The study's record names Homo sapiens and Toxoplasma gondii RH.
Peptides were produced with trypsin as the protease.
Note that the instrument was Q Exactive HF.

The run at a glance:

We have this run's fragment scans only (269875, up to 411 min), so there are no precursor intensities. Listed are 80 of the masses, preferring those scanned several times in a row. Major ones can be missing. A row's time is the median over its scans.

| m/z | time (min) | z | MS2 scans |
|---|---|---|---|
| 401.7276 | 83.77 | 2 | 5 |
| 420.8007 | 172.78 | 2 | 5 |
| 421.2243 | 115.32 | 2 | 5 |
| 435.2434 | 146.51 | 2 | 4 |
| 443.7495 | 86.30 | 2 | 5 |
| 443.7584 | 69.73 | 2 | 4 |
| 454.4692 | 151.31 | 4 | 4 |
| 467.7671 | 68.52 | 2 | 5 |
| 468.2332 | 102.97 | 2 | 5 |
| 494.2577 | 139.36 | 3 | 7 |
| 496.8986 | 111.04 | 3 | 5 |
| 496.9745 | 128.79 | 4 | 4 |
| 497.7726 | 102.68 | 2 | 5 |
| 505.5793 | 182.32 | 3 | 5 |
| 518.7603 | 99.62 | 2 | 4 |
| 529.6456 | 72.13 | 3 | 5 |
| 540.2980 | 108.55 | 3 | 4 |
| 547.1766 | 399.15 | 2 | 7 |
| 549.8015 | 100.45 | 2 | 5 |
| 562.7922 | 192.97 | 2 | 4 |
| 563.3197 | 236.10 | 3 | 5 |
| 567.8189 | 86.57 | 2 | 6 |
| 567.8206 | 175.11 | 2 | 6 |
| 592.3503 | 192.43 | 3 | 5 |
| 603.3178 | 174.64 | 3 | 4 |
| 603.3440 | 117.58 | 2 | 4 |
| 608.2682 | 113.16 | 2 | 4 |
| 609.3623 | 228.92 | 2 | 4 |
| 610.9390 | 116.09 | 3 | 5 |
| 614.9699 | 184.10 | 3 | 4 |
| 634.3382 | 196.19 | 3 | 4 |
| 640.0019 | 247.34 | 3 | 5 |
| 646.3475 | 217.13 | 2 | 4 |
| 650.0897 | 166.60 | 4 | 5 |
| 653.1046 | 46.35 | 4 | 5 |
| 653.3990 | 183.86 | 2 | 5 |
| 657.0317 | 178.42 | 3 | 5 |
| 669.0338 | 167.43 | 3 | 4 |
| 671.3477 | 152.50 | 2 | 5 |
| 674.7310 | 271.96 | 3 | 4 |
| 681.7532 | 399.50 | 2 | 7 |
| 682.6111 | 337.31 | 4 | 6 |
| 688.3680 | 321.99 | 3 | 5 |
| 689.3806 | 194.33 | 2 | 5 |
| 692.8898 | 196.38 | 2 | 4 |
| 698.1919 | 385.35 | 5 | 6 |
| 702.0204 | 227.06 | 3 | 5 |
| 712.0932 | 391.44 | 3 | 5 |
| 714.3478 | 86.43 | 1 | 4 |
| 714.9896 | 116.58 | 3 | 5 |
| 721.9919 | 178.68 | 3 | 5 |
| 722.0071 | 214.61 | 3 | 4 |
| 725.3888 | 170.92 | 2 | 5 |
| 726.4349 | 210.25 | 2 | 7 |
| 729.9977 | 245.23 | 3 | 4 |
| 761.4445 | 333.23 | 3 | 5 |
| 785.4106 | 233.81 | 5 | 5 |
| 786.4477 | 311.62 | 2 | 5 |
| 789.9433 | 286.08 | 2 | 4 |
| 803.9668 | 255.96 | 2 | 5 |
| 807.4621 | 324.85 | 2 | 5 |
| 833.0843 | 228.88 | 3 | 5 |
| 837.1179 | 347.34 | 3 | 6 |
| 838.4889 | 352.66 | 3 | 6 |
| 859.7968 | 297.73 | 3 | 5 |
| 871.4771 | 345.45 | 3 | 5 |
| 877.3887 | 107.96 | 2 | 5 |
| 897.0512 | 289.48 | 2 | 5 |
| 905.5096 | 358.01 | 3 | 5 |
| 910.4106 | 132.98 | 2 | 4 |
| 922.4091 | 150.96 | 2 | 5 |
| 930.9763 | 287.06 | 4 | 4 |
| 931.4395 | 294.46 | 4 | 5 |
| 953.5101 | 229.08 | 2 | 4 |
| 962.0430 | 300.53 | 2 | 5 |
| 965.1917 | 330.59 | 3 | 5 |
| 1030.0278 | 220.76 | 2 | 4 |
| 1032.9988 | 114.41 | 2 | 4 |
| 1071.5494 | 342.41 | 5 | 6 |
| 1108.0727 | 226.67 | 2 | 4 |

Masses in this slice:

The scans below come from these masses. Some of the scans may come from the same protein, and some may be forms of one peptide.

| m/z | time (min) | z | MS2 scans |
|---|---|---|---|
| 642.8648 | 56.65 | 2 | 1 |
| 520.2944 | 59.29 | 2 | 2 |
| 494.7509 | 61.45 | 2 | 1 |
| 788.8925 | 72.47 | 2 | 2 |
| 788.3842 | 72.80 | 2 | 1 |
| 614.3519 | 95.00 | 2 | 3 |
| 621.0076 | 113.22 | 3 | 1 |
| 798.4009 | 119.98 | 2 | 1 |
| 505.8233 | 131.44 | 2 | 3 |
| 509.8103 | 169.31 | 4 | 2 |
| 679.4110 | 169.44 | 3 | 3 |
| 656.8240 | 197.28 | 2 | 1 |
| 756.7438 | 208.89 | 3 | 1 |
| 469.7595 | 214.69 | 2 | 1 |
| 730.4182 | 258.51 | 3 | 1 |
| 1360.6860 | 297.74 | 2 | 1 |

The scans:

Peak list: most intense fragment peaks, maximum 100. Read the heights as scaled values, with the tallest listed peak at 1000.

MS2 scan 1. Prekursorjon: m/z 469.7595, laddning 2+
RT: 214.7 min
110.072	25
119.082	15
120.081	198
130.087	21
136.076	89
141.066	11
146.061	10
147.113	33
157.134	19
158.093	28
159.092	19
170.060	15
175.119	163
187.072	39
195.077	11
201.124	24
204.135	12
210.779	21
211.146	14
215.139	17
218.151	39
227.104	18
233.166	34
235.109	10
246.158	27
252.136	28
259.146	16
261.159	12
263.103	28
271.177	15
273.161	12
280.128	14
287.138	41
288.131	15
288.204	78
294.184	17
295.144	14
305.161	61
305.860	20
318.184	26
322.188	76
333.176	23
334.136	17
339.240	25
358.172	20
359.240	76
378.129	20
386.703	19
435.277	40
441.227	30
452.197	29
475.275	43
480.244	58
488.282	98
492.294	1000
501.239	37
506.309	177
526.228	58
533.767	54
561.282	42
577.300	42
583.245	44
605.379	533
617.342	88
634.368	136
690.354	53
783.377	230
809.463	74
Top candidate: EGFLGLFR
P(correct): 0.99
From: Transmembrane protein (TGVEG_276900, A0A125YMN6, Toxoplasma gondii)
Peak labels:
m/z 492.294: y4
m/z 605.379: y5
m/z 120.081: imm. F
m/z 175.119: y1
m/z 322.188: y2
m/z 809.463: y7
m/z 305.161: y2-NH3
m/z 435.277: y3
m/z 187.072: b2
m/z 233.166: internal FL-CO
m/z 158.093: y1-NH3
m/z 318.184: internal GFL
m/z 334.136: b3
m/z 261.159: internal FL

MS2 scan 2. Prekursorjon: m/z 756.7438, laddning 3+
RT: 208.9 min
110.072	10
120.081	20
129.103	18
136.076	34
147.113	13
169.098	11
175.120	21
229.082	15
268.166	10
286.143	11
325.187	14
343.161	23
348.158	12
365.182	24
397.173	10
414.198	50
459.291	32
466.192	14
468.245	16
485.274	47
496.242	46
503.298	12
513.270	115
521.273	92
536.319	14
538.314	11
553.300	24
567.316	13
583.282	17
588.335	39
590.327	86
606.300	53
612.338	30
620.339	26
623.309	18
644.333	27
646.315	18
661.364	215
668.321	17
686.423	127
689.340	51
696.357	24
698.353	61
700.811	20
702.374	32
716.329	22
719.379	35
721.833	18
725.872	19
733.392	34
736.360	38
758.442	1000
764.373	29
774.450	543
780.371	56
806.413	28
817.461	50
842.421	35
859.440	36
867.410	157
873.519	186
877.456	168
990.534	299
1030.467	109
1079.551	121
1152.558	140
Top candidate: LGSPHNISALYNQVIASTVQR
P(correct): 0.99
From: Uncharacterized protein (BN1205_023430, V4Z6E6, Toxoplasma gondii)
Peak labels:
m/z 774.450: y7
m/z 990.534: b10
m/z 661.364: y6
m/z 873.519: y8
m/z 877.456: b9
m/z 590.327: y5
m/z 698.353: b13(2+)
m/z 606.300: b6
m/z 689.340: b13-H2O(2+)
m/z 859.440: b9-H2O
m/z 719.379: b7
m/z 136.076: imm. Y
m/z 806.413: b8
m/z 644.333: y6-NH3
m/z 175.120: y1
m/z 503.298: y4
m/z 110.072: imm. H

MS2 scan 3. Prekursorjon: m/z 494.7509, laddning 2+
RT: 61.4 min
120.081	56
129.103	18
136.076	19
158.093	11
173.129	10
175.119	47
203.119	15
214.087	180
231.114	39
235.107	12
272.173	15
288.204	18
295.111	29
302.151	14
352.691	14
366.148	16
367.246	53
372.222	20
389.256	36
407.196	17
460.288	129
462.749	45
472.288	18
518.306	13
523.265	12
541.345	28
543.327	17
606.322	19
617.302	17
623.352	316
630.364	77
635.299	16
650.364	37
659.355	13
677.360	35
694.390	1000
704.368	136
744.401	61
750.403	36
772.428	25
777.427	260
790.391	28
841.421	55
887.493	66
Top candidate: FM[Oxidation]AYATLR
P(correct): 0.99
From: 60S ribosomal protein L13 (TGVEG_263050, A0A125YII2, Toxoplasma gondii)
Peak labels:
m/z 694.390: y6
m/z 623.352: y5
m/z 777.427: y7-CH4SO
m/z 460.288: y4
m/z 120.081: imm. F
m/z 841.421: y7
m/z 175.119: y1
m/z 462.749: parent-CH4SO(2+)
m/z 231.114: b2-CH4SO
m/z 389.256: y3
m/z 677.360: y6-NH3
m/z 295.111: b2
m/z 372.222: y3-NH3
m/z 606.322: y5-NH3
m/z 136.076: imm. Y
m/z 288.204: y2
m/z 407.196: internal AYAT
m/z 366.148: b3
m/z 302.151: b3-CH4SO
m/z 235.107: internal AY
m/z 158.093: y1-NH3

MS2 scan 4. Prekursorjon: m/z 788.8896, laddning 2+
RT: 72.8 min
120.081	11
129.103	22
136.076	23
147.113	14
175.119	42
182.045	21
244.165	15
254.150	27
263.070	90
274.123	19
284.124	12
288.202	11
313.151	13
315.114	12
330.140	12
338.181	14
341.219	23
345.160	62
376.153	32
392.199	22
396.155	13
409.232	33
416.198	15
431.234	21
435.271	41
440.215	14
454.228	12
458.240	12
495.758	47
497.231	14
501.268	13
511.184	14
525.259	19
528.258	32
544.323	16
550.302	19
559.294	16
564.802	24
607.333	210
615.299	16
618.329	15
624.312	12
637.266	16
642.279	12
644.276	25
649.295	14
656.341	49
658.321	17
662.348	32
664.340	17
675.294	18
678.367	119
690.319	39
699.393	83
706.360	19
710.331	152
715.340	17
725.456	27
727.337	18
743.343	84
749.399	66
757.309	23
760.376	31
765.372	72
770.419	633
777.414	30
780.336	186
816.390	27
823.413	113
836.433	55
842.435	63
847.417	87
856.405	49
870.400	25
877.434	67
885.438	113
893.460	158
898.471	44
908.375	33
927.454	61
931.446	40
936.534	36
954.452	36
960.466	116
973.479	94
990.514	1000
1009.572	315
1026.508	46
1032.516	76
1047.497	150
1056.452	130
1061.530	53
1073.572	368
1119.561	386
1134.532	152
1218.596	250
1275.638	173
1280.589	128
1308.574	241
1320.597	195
Top candidate: TAEGVEPGSAAPTPHR
P(correct): 0.99
From: UDP-N-acetylglucosamine diphosphorylase (BN1205_081490, B9QEV9, Toxoplasma gondii)
Peak labels:
m/z 990.514: y10
m/z 1119.561: y11
m/z 607.333: y5
m/z 1275.638: y13
m/z 893.460: y9
m/z 678.367: y6
m/z 973.479: y10-NH3
m/z 749.399: y7
m/z 836.433: y8
m/z 495.758: y10(2+)
m/z 175.119: y1
m/z 409.232: y3
m/z 392.199: y3-NH3
m/z 440.215: b5-H2O
m/z 313.151: internal PGSA
m/z 284.124: b3-H2O

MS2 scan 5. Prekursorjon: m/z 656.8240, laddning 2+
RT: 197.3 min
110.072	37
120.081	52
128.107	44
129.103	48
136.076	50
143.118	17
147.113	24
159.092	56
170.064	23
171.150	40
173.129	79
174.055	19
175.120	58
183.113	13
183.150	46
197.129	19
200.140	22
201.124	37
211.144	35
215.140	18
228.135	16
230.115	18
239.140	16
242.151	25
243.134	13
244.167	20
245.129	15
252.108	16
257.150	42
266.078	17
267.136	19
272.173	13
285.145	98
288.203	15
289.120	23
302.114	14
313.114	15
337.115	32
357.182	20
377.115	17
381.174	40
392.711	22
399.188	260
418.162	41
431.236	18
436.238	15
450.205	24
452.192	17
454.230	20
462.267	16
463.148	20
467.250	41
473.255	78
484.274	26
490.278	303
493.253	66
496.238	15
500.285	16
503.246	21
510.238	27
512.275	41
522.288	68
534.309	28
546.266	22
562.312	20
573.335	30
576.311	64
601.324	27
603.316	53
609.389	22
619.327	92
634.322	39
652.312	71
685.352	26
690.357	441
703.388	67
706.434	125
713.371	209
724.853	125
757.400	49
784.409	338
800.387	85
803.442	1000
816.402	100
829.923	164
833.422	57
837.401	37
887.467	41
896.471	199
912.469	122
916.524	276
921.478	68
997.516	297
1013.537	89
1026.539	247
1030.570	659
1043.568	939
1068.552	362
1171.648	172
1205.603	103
Top candidate: unknown

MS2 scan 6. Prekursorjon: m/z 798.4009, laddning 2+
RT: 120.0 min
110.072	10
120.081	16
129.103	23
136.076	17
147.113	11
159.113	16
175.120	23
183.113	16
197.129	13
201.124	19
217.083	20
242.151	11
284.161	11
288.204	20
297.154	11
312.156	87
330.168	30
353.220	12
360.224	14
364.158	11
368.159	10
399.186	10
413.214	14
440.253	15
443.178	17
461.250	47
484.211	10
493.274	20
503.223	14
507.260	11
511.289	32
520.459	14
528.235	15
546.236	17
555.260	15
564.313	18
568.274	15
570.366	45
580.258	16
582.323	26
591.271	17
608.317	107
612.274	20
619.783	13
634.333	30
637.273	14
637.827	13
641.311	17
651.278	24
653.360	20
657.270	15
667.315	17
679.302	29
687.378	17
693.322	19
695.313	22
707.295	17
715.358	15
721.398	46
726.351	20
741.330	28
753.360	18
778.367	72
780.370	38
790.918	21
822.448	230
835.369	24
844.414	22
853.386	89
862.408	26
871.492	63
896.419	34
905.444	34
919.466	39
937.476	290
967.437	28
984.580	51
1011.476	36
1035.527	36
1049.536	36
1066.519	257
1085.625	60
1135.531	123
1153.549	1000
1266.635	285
Top candidate: LSEISEDTLFSAQR
P(correct): 0.99
From: UDP-N-acetylglucosamine diphosphorylase (BN1205_081490, B9QEV9, Toxoplasma gondii)
Peak labels:
m/z 1153.549: y10
m/z 937.476: y8
m/z 1266.635: y11
m/z 1066.519: y9
m/z 822.448: y7
m/z 608.317: y5
m/z 312.156: b3-H2O
m/z 461.250: y4
m/z 721.398: y6
m/z 919.466: y8-H2O
m/z 330.168: b3
m/z 175.120: y1
m/z 217.083: internal SE
m/z 201.124: b2
m/z 641.311: b6-H2O
m/z 183.113: b2-H2O
m/z 120.081: imm. F
m/z 568.274: y10-H2O(2+)

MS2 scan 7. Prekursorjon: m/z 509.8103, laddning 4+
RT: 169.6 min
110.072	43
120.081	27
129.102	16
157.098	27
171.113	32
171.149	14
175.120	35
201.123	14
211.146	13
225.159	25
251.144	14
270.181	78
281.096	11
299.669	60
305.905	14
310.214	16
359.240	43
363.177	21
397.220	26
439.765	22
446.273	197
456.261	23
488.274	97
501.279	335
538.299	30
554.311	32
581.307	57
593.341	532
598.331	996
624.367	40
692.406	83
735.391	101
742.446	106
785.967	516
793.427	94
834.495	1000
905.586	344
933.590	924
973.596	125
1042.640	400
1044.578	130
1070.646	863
Top candidate: LGVVPSGLLRPIVHPPTQR
P(correct): 0.99
From: 60S ribosomal protein L13 (TGVEG_263050, A0A125YII2, Toxoplasma gondii)
Peak labels:
m/z 834.495: y15(2+)
m/z 598.331: y5
m/z 785.967: y14(2+)
m/z 501.279: y4
m/z 742.446: y13(2+)
m/z 735.391: y6
m/z 270.181: b3
m/z 299.669: y5(2+)
m/z 581.307: y5-NH3
m/z 110.072: imm. H
m/z 175.120: y1
m/z 171.113: b2
m/z 157.098: internal GV
m/z 310.214: internal PIV
m/z 129.102: internal GV-CO
m/z 251.144: y4(2+)
m/z 211.146: internal PI

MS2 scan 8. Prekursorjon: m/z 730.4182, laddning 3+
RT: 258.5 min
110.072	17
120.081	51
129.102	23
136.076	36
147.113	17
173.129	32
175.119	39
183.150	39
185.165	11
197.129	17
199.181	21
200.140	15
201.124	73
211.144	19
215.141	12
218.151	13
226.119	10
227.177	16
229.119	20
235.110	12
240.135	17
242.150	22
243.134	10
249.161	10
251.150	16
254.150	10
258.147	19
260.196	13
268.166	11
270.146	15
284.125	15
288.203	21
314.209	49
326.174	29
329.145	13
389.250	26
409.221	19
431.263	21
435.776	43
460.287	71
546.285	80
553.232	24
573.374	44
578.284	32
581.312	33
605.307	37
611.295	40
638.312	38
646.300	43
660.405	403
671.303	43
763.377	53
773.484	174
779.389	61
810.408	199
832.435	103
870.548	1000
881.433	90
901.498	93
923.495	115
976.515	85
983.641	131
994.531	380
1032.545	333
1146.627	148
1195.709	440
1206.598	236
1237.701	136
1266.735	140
Top candidate: LSSNLASHLAPDLPLSLATLR
P(correct): 0.99
From: UDP-N-acetylglucosamine diphosphorylase (BN1205_081490, B9QEV9, Toxoplasma gondii)
Peak labels:
m/z 870.548: y8
m/z 1195.709: y11
m/z 660.405: y6
m/z 994.531: b10
m/z 1206.598: b12
m/z 810.408: b8
m/z 773.484: y7
m/z 1266.735: y12
m/z 983.641: y9
m/z 923.495: b9
m/z 976.515: b10-H2O
m/z 546.285: b11(2+)
m/z 201.124: b2
m/z 460.287: y4
m/z 314.209: internal LSL
m/z 573.374: y5
m/z 435.776: y8(2+)
m/z 183.150: internal LP-CO
m/z 175.119: y1
m/z 173.129: a2
m/z 326.174: internal PDL
m/z 389.250: y3
m/z 288.203: y2
m/z 229.119: internal DL
m/z 409.221: internal LASH
m/z 211.144: internal LP
m/z 197.129: internal TL-H2O
m/z 110.072: imm. H
m/z 251.150: internal HL
m/z 284.125: internal APD
m/z 270.146: b3-H2O
m/z 215.141: internal TL

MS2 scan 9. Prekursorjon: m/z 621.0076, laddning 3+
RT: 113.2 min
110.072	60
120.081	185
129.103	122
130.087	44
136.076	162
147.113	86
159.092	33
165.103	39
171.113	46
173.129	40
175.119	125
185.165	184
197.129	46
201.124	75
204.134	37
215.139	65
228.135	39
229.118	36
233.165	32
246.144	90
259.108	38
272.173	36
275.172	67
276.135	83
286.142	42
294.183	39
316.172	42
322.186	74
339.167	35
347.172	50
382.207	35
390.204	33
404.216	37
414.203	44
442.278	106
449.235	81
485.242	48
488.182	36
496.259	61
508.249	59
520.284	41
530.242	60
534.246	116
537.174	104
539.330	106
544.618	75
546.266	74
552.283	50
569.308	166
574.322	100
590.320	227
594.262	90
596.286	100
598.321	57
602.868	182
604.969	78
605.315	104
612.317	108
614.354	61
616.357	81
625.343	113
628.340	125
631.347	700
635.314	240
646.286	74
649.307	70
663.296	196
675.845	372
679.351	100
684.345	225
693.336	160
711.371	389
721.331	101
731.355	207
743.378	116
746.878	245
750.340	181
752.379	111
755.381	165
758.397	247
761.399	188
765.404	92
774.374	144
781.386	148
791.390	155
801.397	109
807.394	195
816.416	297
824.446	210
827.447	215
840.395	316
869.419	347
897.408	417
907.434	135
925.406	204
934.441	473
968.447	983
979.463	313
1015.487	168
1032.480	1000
Top candidate: IVQGIGANFHIHGLEAGK
P(correct): 0.90
From: Uncharacterized protein (BN1205_031305, A0A0F7V3L1, Toxoplasma gondii)
Peak labels:
m/z 711.371: y7
m/z 675.845: y13(2+)
m/z 816.416: y16-NH3(2+)
m/z 824.446: y8
m/z 120.081: imm. F
m/z 185.165: a2
m/z 129.103: y1-H2O
m/z 752.379: y15-NH3(2+)
m/z 574.322: y6
m/z 147.113: y1
m/z 275.172: y3
m/z 110.072: imm. H
m/z 130.087: y1-NH3
m/z 404.216: y4
m/z 204.134: y2

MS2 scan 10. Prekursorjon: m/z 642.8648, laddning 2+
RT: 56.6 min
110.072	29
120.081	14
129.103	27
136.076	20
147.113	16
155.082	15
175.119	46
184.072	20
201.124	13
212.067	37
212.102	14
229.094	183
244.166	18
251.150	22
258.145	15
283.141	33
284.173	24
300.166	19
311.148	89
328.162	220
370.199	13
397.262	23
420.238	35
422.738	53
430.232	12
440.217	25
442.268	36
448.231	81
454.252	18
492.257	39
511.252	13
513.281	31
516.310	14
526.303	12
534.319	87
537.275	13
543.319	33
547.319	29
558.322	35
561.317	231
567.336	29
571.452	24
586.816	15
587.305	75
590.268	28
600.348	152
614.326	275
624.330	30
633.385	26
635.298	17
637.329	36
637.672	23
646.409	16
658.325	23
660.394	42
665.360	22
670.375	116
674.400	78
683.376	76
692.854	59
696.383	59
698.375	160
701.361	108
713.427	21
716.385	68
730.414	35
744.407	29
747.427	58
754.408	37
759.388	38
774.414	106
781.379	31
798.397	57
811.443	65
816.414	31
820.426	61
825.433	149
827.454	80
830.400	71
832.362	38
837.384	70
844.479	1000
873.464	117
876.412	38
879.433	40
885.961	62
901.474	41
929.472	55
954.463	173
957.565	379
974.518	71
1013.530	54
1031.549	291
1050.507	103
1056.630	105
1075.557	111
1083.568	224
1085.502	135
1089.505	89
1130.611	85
Top candidate: NNVLPNVHLHK
P(correct): 0.99
From: 60S ribosomal protein L13 (TGVEG_263050, A0A125YII2, Toxoplasma gondii)
Peak labels:
m/z 844.479: y7
m/z 957.565: y8
m/z 561.317: internal PNVHL
m/z 328.162: b3
m/z 229.094: b2
m/z 698.375: internal PNVHLH
m/z 1056.630: y9
m/z 534.319: y4
m/z 448.231: internal PNVH
m/z 827.454: y7-NH3
m/z 747.427: y6
m/z 422.738: y7(2+)
m/z 212.067: b2-NH3
m/z 110.072: imm. H
m/z 129.103: y1-H2O
m/z 633.385: y5
m/z 284.173: y2
m/z 397.262: y3
m/z 300.166: a3
m/z 147.113: y1
m/z 516.310: y4-H2O

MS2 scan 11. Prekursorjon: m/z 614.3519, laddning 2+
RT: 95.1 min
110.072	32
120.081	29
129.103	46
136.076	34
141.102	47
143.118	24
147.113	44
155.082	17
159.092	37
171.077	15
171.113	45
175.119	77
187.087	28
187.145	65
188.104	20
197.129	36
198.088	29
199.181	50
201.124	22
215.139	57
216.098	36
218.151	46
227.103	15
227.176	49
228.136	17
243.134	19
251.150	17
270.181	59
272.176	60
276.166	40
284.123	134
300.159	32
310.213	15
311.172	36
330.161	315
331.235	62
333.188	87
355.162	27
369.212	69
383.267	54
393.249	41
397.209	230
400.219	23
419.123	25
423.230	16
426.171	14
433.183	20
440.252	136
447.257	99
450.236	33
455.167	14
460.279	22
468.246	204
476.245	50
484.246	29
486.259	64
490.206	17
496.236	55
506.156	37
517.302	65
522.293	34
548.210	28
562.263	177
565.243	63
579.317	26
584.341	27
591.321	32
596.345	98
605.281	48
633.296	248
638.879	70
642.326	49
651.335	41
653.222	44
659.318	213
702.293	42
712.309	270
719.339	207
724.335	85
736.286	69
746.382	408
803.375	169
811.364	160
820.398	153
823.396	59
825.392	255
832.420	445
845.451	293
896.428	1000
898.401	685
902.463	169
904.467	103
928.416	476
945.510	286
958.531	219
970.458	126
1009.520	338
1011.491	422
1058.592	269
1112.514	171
Top candidate: VAVLVLAGGDGTR
P(correct): 0.90
From: UDP-N-acetylglucosamine diphosphorylase (BN1205_081490, B9QEV9, Toxoplasma gondii)
Peak labels:
m/z 746.382: y8
m/z 845.451: y9
m/z 633.296: y7
m/z 958.531: y10
m/z 562.263: y6
m/z 333.188: y3
m/z 175.119: y1
m/z 270.181: b3
m/z 383.267: b4
m/z 171.113: b2
m/z 276.166: y2
m/z 143.118: a2
m/z 423.230: y9(2+)

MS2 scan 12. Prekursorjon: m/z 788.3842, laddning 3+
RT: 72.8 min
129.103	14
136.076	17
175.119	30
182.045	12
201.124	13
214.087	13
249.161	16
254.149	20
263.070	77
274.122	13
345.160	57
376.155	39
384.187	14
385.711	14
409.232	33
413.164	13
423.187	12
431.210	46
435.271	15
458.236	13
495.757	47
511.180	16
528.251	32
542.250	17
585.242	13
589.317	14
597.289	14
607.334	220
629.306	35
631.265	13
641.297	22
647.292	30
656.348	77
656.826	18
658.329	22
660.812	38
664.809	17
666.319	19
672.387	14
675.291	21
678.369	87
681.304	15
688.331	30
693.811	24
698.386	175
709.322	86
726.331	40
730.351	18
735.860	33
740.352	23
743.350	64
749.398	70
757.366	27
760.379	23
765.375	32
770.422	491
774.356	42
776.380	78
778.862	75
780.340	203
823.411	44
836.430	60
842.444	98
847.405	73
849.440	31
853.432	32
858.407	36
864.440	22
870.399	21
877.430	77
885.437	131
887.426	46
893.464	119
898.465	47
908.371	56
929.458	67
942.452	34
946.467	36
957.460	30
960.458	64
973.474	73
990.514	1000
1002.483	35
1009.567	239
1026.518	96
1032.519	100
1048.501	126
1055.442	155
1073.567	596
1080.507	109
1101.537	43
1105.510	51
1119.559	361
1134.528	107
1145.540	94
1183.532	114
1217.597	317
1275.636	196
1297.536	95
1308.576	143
Against scan 4, the neutral mass is about 786.37 Da heavier. Recurring here: that scan's y6, y7, y8, y9, y10, y10(2+), y11 and y13.
Top candidate: LC[Carbamidomethyl]ALAEETAEGVEPGSAAPTPHR
P(correct): 0.99
From: UDP-N-acetylglucosamine diphosphorylase (BN1205_081490, B9QEV9, Toxoplasma gondii)
Peak labels:
m/z 990.514: y10
m/z 1119.559: y11
m/z 607.334: y5
m/z 1275.636: y13
m/z 893.464: y9
m/z 678.369: y6
m/z 973.474: y10-NH3
m/z 749.398: y7
m/z 836.430: y8
m/z 345.160: b3
m/z 495.757: y10(2+)
m/z 1101.537: y11-H2O
m/z 409.232: y3
m/z 175.119: y1
m/z 658.329: b6
m/z 870.399: b8-H2O
m/z 589.317: y5-H2O
m/z 384.187: internal PGSAA
m/z 274.122: b2
m/z 458.236: b4

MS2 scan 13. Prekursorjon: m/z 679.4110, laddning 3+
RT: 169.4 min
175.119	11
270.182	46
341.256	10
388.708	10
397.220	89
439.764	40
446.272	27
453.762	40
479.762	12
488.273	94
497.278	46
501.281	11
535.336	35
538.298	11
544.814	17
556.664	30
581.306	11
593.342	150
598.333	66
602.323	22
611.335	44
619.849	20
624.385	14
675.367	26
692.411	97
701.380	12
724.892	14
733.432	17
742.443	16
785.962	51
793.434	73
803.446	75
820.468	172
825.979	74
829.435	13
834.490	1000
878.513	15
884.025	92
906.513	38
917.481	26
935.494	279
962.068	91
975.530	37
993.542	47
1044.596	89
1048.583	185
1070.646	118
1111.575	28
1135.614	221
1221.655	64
The same neutral mass as scan 7, at another charge and at about the same time. Recurring here: that scan's b3, y1, y4, y5, y13(2+), y14(2+) and y15(2+).
Top candidate: LGVVPSGLLRPIVHPPTQR
P(correct): 0.99
From: 60S ribosomal protein L13 (TGVEG_263050, A0A125YII2, Toxoplasma gondii)
Peak labels:
m/z 834.490: y15(2+)
m/z 884.025: y16(2+)
m/z 962.068: y18(2+)
m/z 1044.596: y9
m/z 825.979: y15-NH3(2+)
m/z 598.333: y5
m/z 785.962: y14(2+)
m/z 270.182: b3
m/z 742.443: y13(2+)
m/z 624.385: internal PSGLLR
m/z 501.281: y4
m/z 581.306: y5-NH3
m/z 175.119: y1

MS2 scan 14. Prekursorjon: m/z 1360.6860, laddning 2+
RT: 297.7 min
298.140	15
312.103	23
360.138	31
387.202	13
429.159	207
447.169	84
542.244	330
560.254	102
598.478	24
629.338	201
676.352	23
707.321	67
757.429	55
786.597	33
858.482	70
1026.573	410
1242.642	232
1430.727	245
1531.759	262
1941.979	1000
Top candidate: no peptide assigned

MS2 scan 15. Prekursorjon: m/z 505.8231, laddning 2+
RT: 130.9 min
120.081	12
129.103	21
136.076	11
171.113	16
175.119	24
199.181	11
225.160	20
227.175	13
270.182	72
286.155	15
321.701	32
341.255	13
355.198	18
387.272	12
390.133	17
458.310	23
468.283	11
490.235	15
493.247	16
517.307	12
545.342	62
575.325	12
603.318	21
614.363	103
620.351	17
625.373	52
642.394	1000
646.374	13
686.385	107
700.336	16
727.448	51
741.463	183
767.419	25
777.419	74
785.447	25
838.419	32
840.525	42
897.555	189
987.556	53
Compared with scan 13, this peptide measures about 1025.58 Da lighter. Shared peaks include scan 13's b3 and y1. Moved by the same mass, divided by the ion's charge: that scan's y15(2+) to 321.701 (y6(2+) here).
Top candidate: LGVVPSGLLR
P(correct): 0.99
From: 60S ribosomal protein L13 (TGVEG_263050, A0A125YII2, Toxoplasma gondii)
Peak labels:
m/z 642.394: y6
m/z 897.555: y9
m/z 741.463: y7
m/z 270.182: b3
m/z 545.342: y5
m/z 625.373: y6-NH3
m/z 840.525: y8
m/z 321.701: y6(2+)
m/z 175.119: y1
m/z 458.310: y4
m/z 355.198: internal PSGL
m/z 171.113: b2
m/z 227.175: internal LL
m/z 468.283: internal PSGLL
m/z 199.181: internal LL-CO

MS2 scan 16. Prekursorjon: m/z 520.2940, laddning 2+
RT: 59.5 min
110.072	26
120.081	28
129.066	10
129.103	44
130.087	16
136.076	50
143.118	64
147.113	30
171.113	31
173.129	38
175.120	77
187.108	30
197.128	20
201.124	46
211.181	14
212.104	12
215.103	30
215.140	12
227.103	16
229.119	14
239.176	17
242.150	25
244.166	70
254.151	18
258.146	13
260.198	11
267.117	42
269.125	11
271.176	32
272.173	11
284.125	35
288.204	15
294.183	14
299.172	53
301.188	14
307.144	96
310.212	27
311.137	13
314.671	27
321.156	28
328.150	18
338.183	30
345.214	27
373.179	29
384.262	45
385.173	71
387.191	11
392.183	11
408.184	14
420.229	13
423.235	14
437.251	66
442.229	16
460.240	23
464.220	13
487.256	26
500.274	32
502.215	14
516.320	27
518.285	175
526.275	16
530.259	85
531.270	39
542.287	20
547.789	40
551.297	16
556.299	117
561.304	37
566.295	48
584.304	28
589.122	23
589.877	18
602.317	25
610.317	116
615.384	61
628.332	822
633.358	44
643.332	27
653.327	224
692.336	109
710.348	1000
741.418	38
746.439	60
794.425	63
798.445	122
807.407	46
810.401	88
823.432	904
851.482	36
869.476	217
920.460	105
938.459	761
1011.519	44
Top candidate: GLAGIPADTPK
P(correct): 0.99
From: 60S ribosomal protein L13 (TGVEG_263050, A0A125YII2, Toxoplasma gondii)
Peak labels:
m/z 628.332: y6
m/z 869.476: y9
m/z 798.445: y8
m/z 610.317: y6-H2O
m/z 385.173: internal PADT
m/z 244.166: y2
m/z 143.118: a2
m/z 299.172: b4
m/z 129.103: y1-H2O
m/z 741.418: y7
m/z 284.125: internal PAD
m/z 271.176: a4
m/z 171.113: b2
m/z 147.113: y1
m/z 314.671: y6(2+)
m/z 345.214: y3
m/z 242.150: b3
m/z 460.240: y4
m/z 130.087: y1-NH3
m/z 442.229: y4-H2O

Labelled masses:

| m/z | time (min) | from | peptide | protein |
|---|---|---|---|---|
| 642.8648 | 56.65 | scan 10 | NNVLPNVHLHK | 60S ribosomal protein L13 (A0A125YII2) |
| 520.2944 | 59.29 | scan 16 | GLAGIPADTPK | 60S ribosomal protein L13 (A0A125YII2) |
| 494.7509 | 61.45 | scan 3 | FM[Oxidation]AYATLR | 60S ribosomal protein L13 (A0A125YII2) |
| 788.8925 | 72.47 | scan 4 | TAEGVEPGSAAPTPHR | UDP-N-acetylglucosamine diphosphorylase (B9QEV9) |
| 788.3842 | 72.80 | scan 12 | LC[Carbamidomethyl]ALAEETAEGVEPGSAAPTPHR | UDP-N-acetylglucosamine diphosphorylase (B9QEV9) |
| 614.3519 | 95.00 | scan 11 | VAVLVLAGGDGTR | UDP-N-acetylglucosamine diphosphorylase (B9QEV9) |
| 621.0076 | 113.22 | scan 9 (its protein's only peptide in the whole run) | IVQGIGANFHIHGLEAGK | Uncharacterized protein (A0A0F7V3L1) (rests on one peptide) |
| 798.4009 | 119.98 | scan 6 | LSEISEDTLFSAQR | UDP-N-acetylglucosamine diphosphorylase (B9QEV9) |
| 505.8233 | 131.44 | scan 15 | LGVVPSGLLR | 60S ribosomal protein L13 (A0A125YII2) |
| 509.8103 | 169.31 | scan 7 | LGVVPSGLLRPIVHPPTQR | 60S ribosomal protein L13 (A0A125YII2) |
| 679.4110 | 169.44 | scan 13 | LGVVPSGLLRPIVHPPTQR | 60S ribosomal protein L13 (A0A125YII2) |
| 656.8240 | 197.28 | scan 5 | unknown | - |
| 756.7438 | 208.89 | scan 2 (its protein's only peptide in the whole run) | LGSPHNISALYNQVIASTVQR | Uncharacterized protein (V4Z6E6) (rests on one peptide) |
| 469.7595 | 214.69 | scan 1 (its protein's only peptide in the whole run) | EGFLGLFR | Transmembrane protein (A0A125YMN6) (rests on one peptide) |
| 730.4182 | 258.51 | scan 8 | LSSNLASHLAPDLPLSLATLR | UDP-N-acetylglucosamine diphosphorylase (B9QEV9) |
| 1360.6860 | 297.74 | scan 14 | unknown | - |

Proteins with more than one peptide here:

- Scans 3, 7, 10, 13, 15 and 16: 5 peptides of 60S ribosomal protein L13 (TGVEG_263050, A0A125YII2, Toxoplasma gondii). These scans cover residues 148-158, 188-206, 277-287 and 323-330 of its 355 residues.
- Scans 4, 6, 8, 11 and 12: 5 peptides of UDP-N-acetylglucosamine diphosphorylase (BN1205_081490, B9QEV9, Toxoplasma gondii). These scans cover residues 21-41, 322-334, 365-387 and 786-799 of its 901 residues.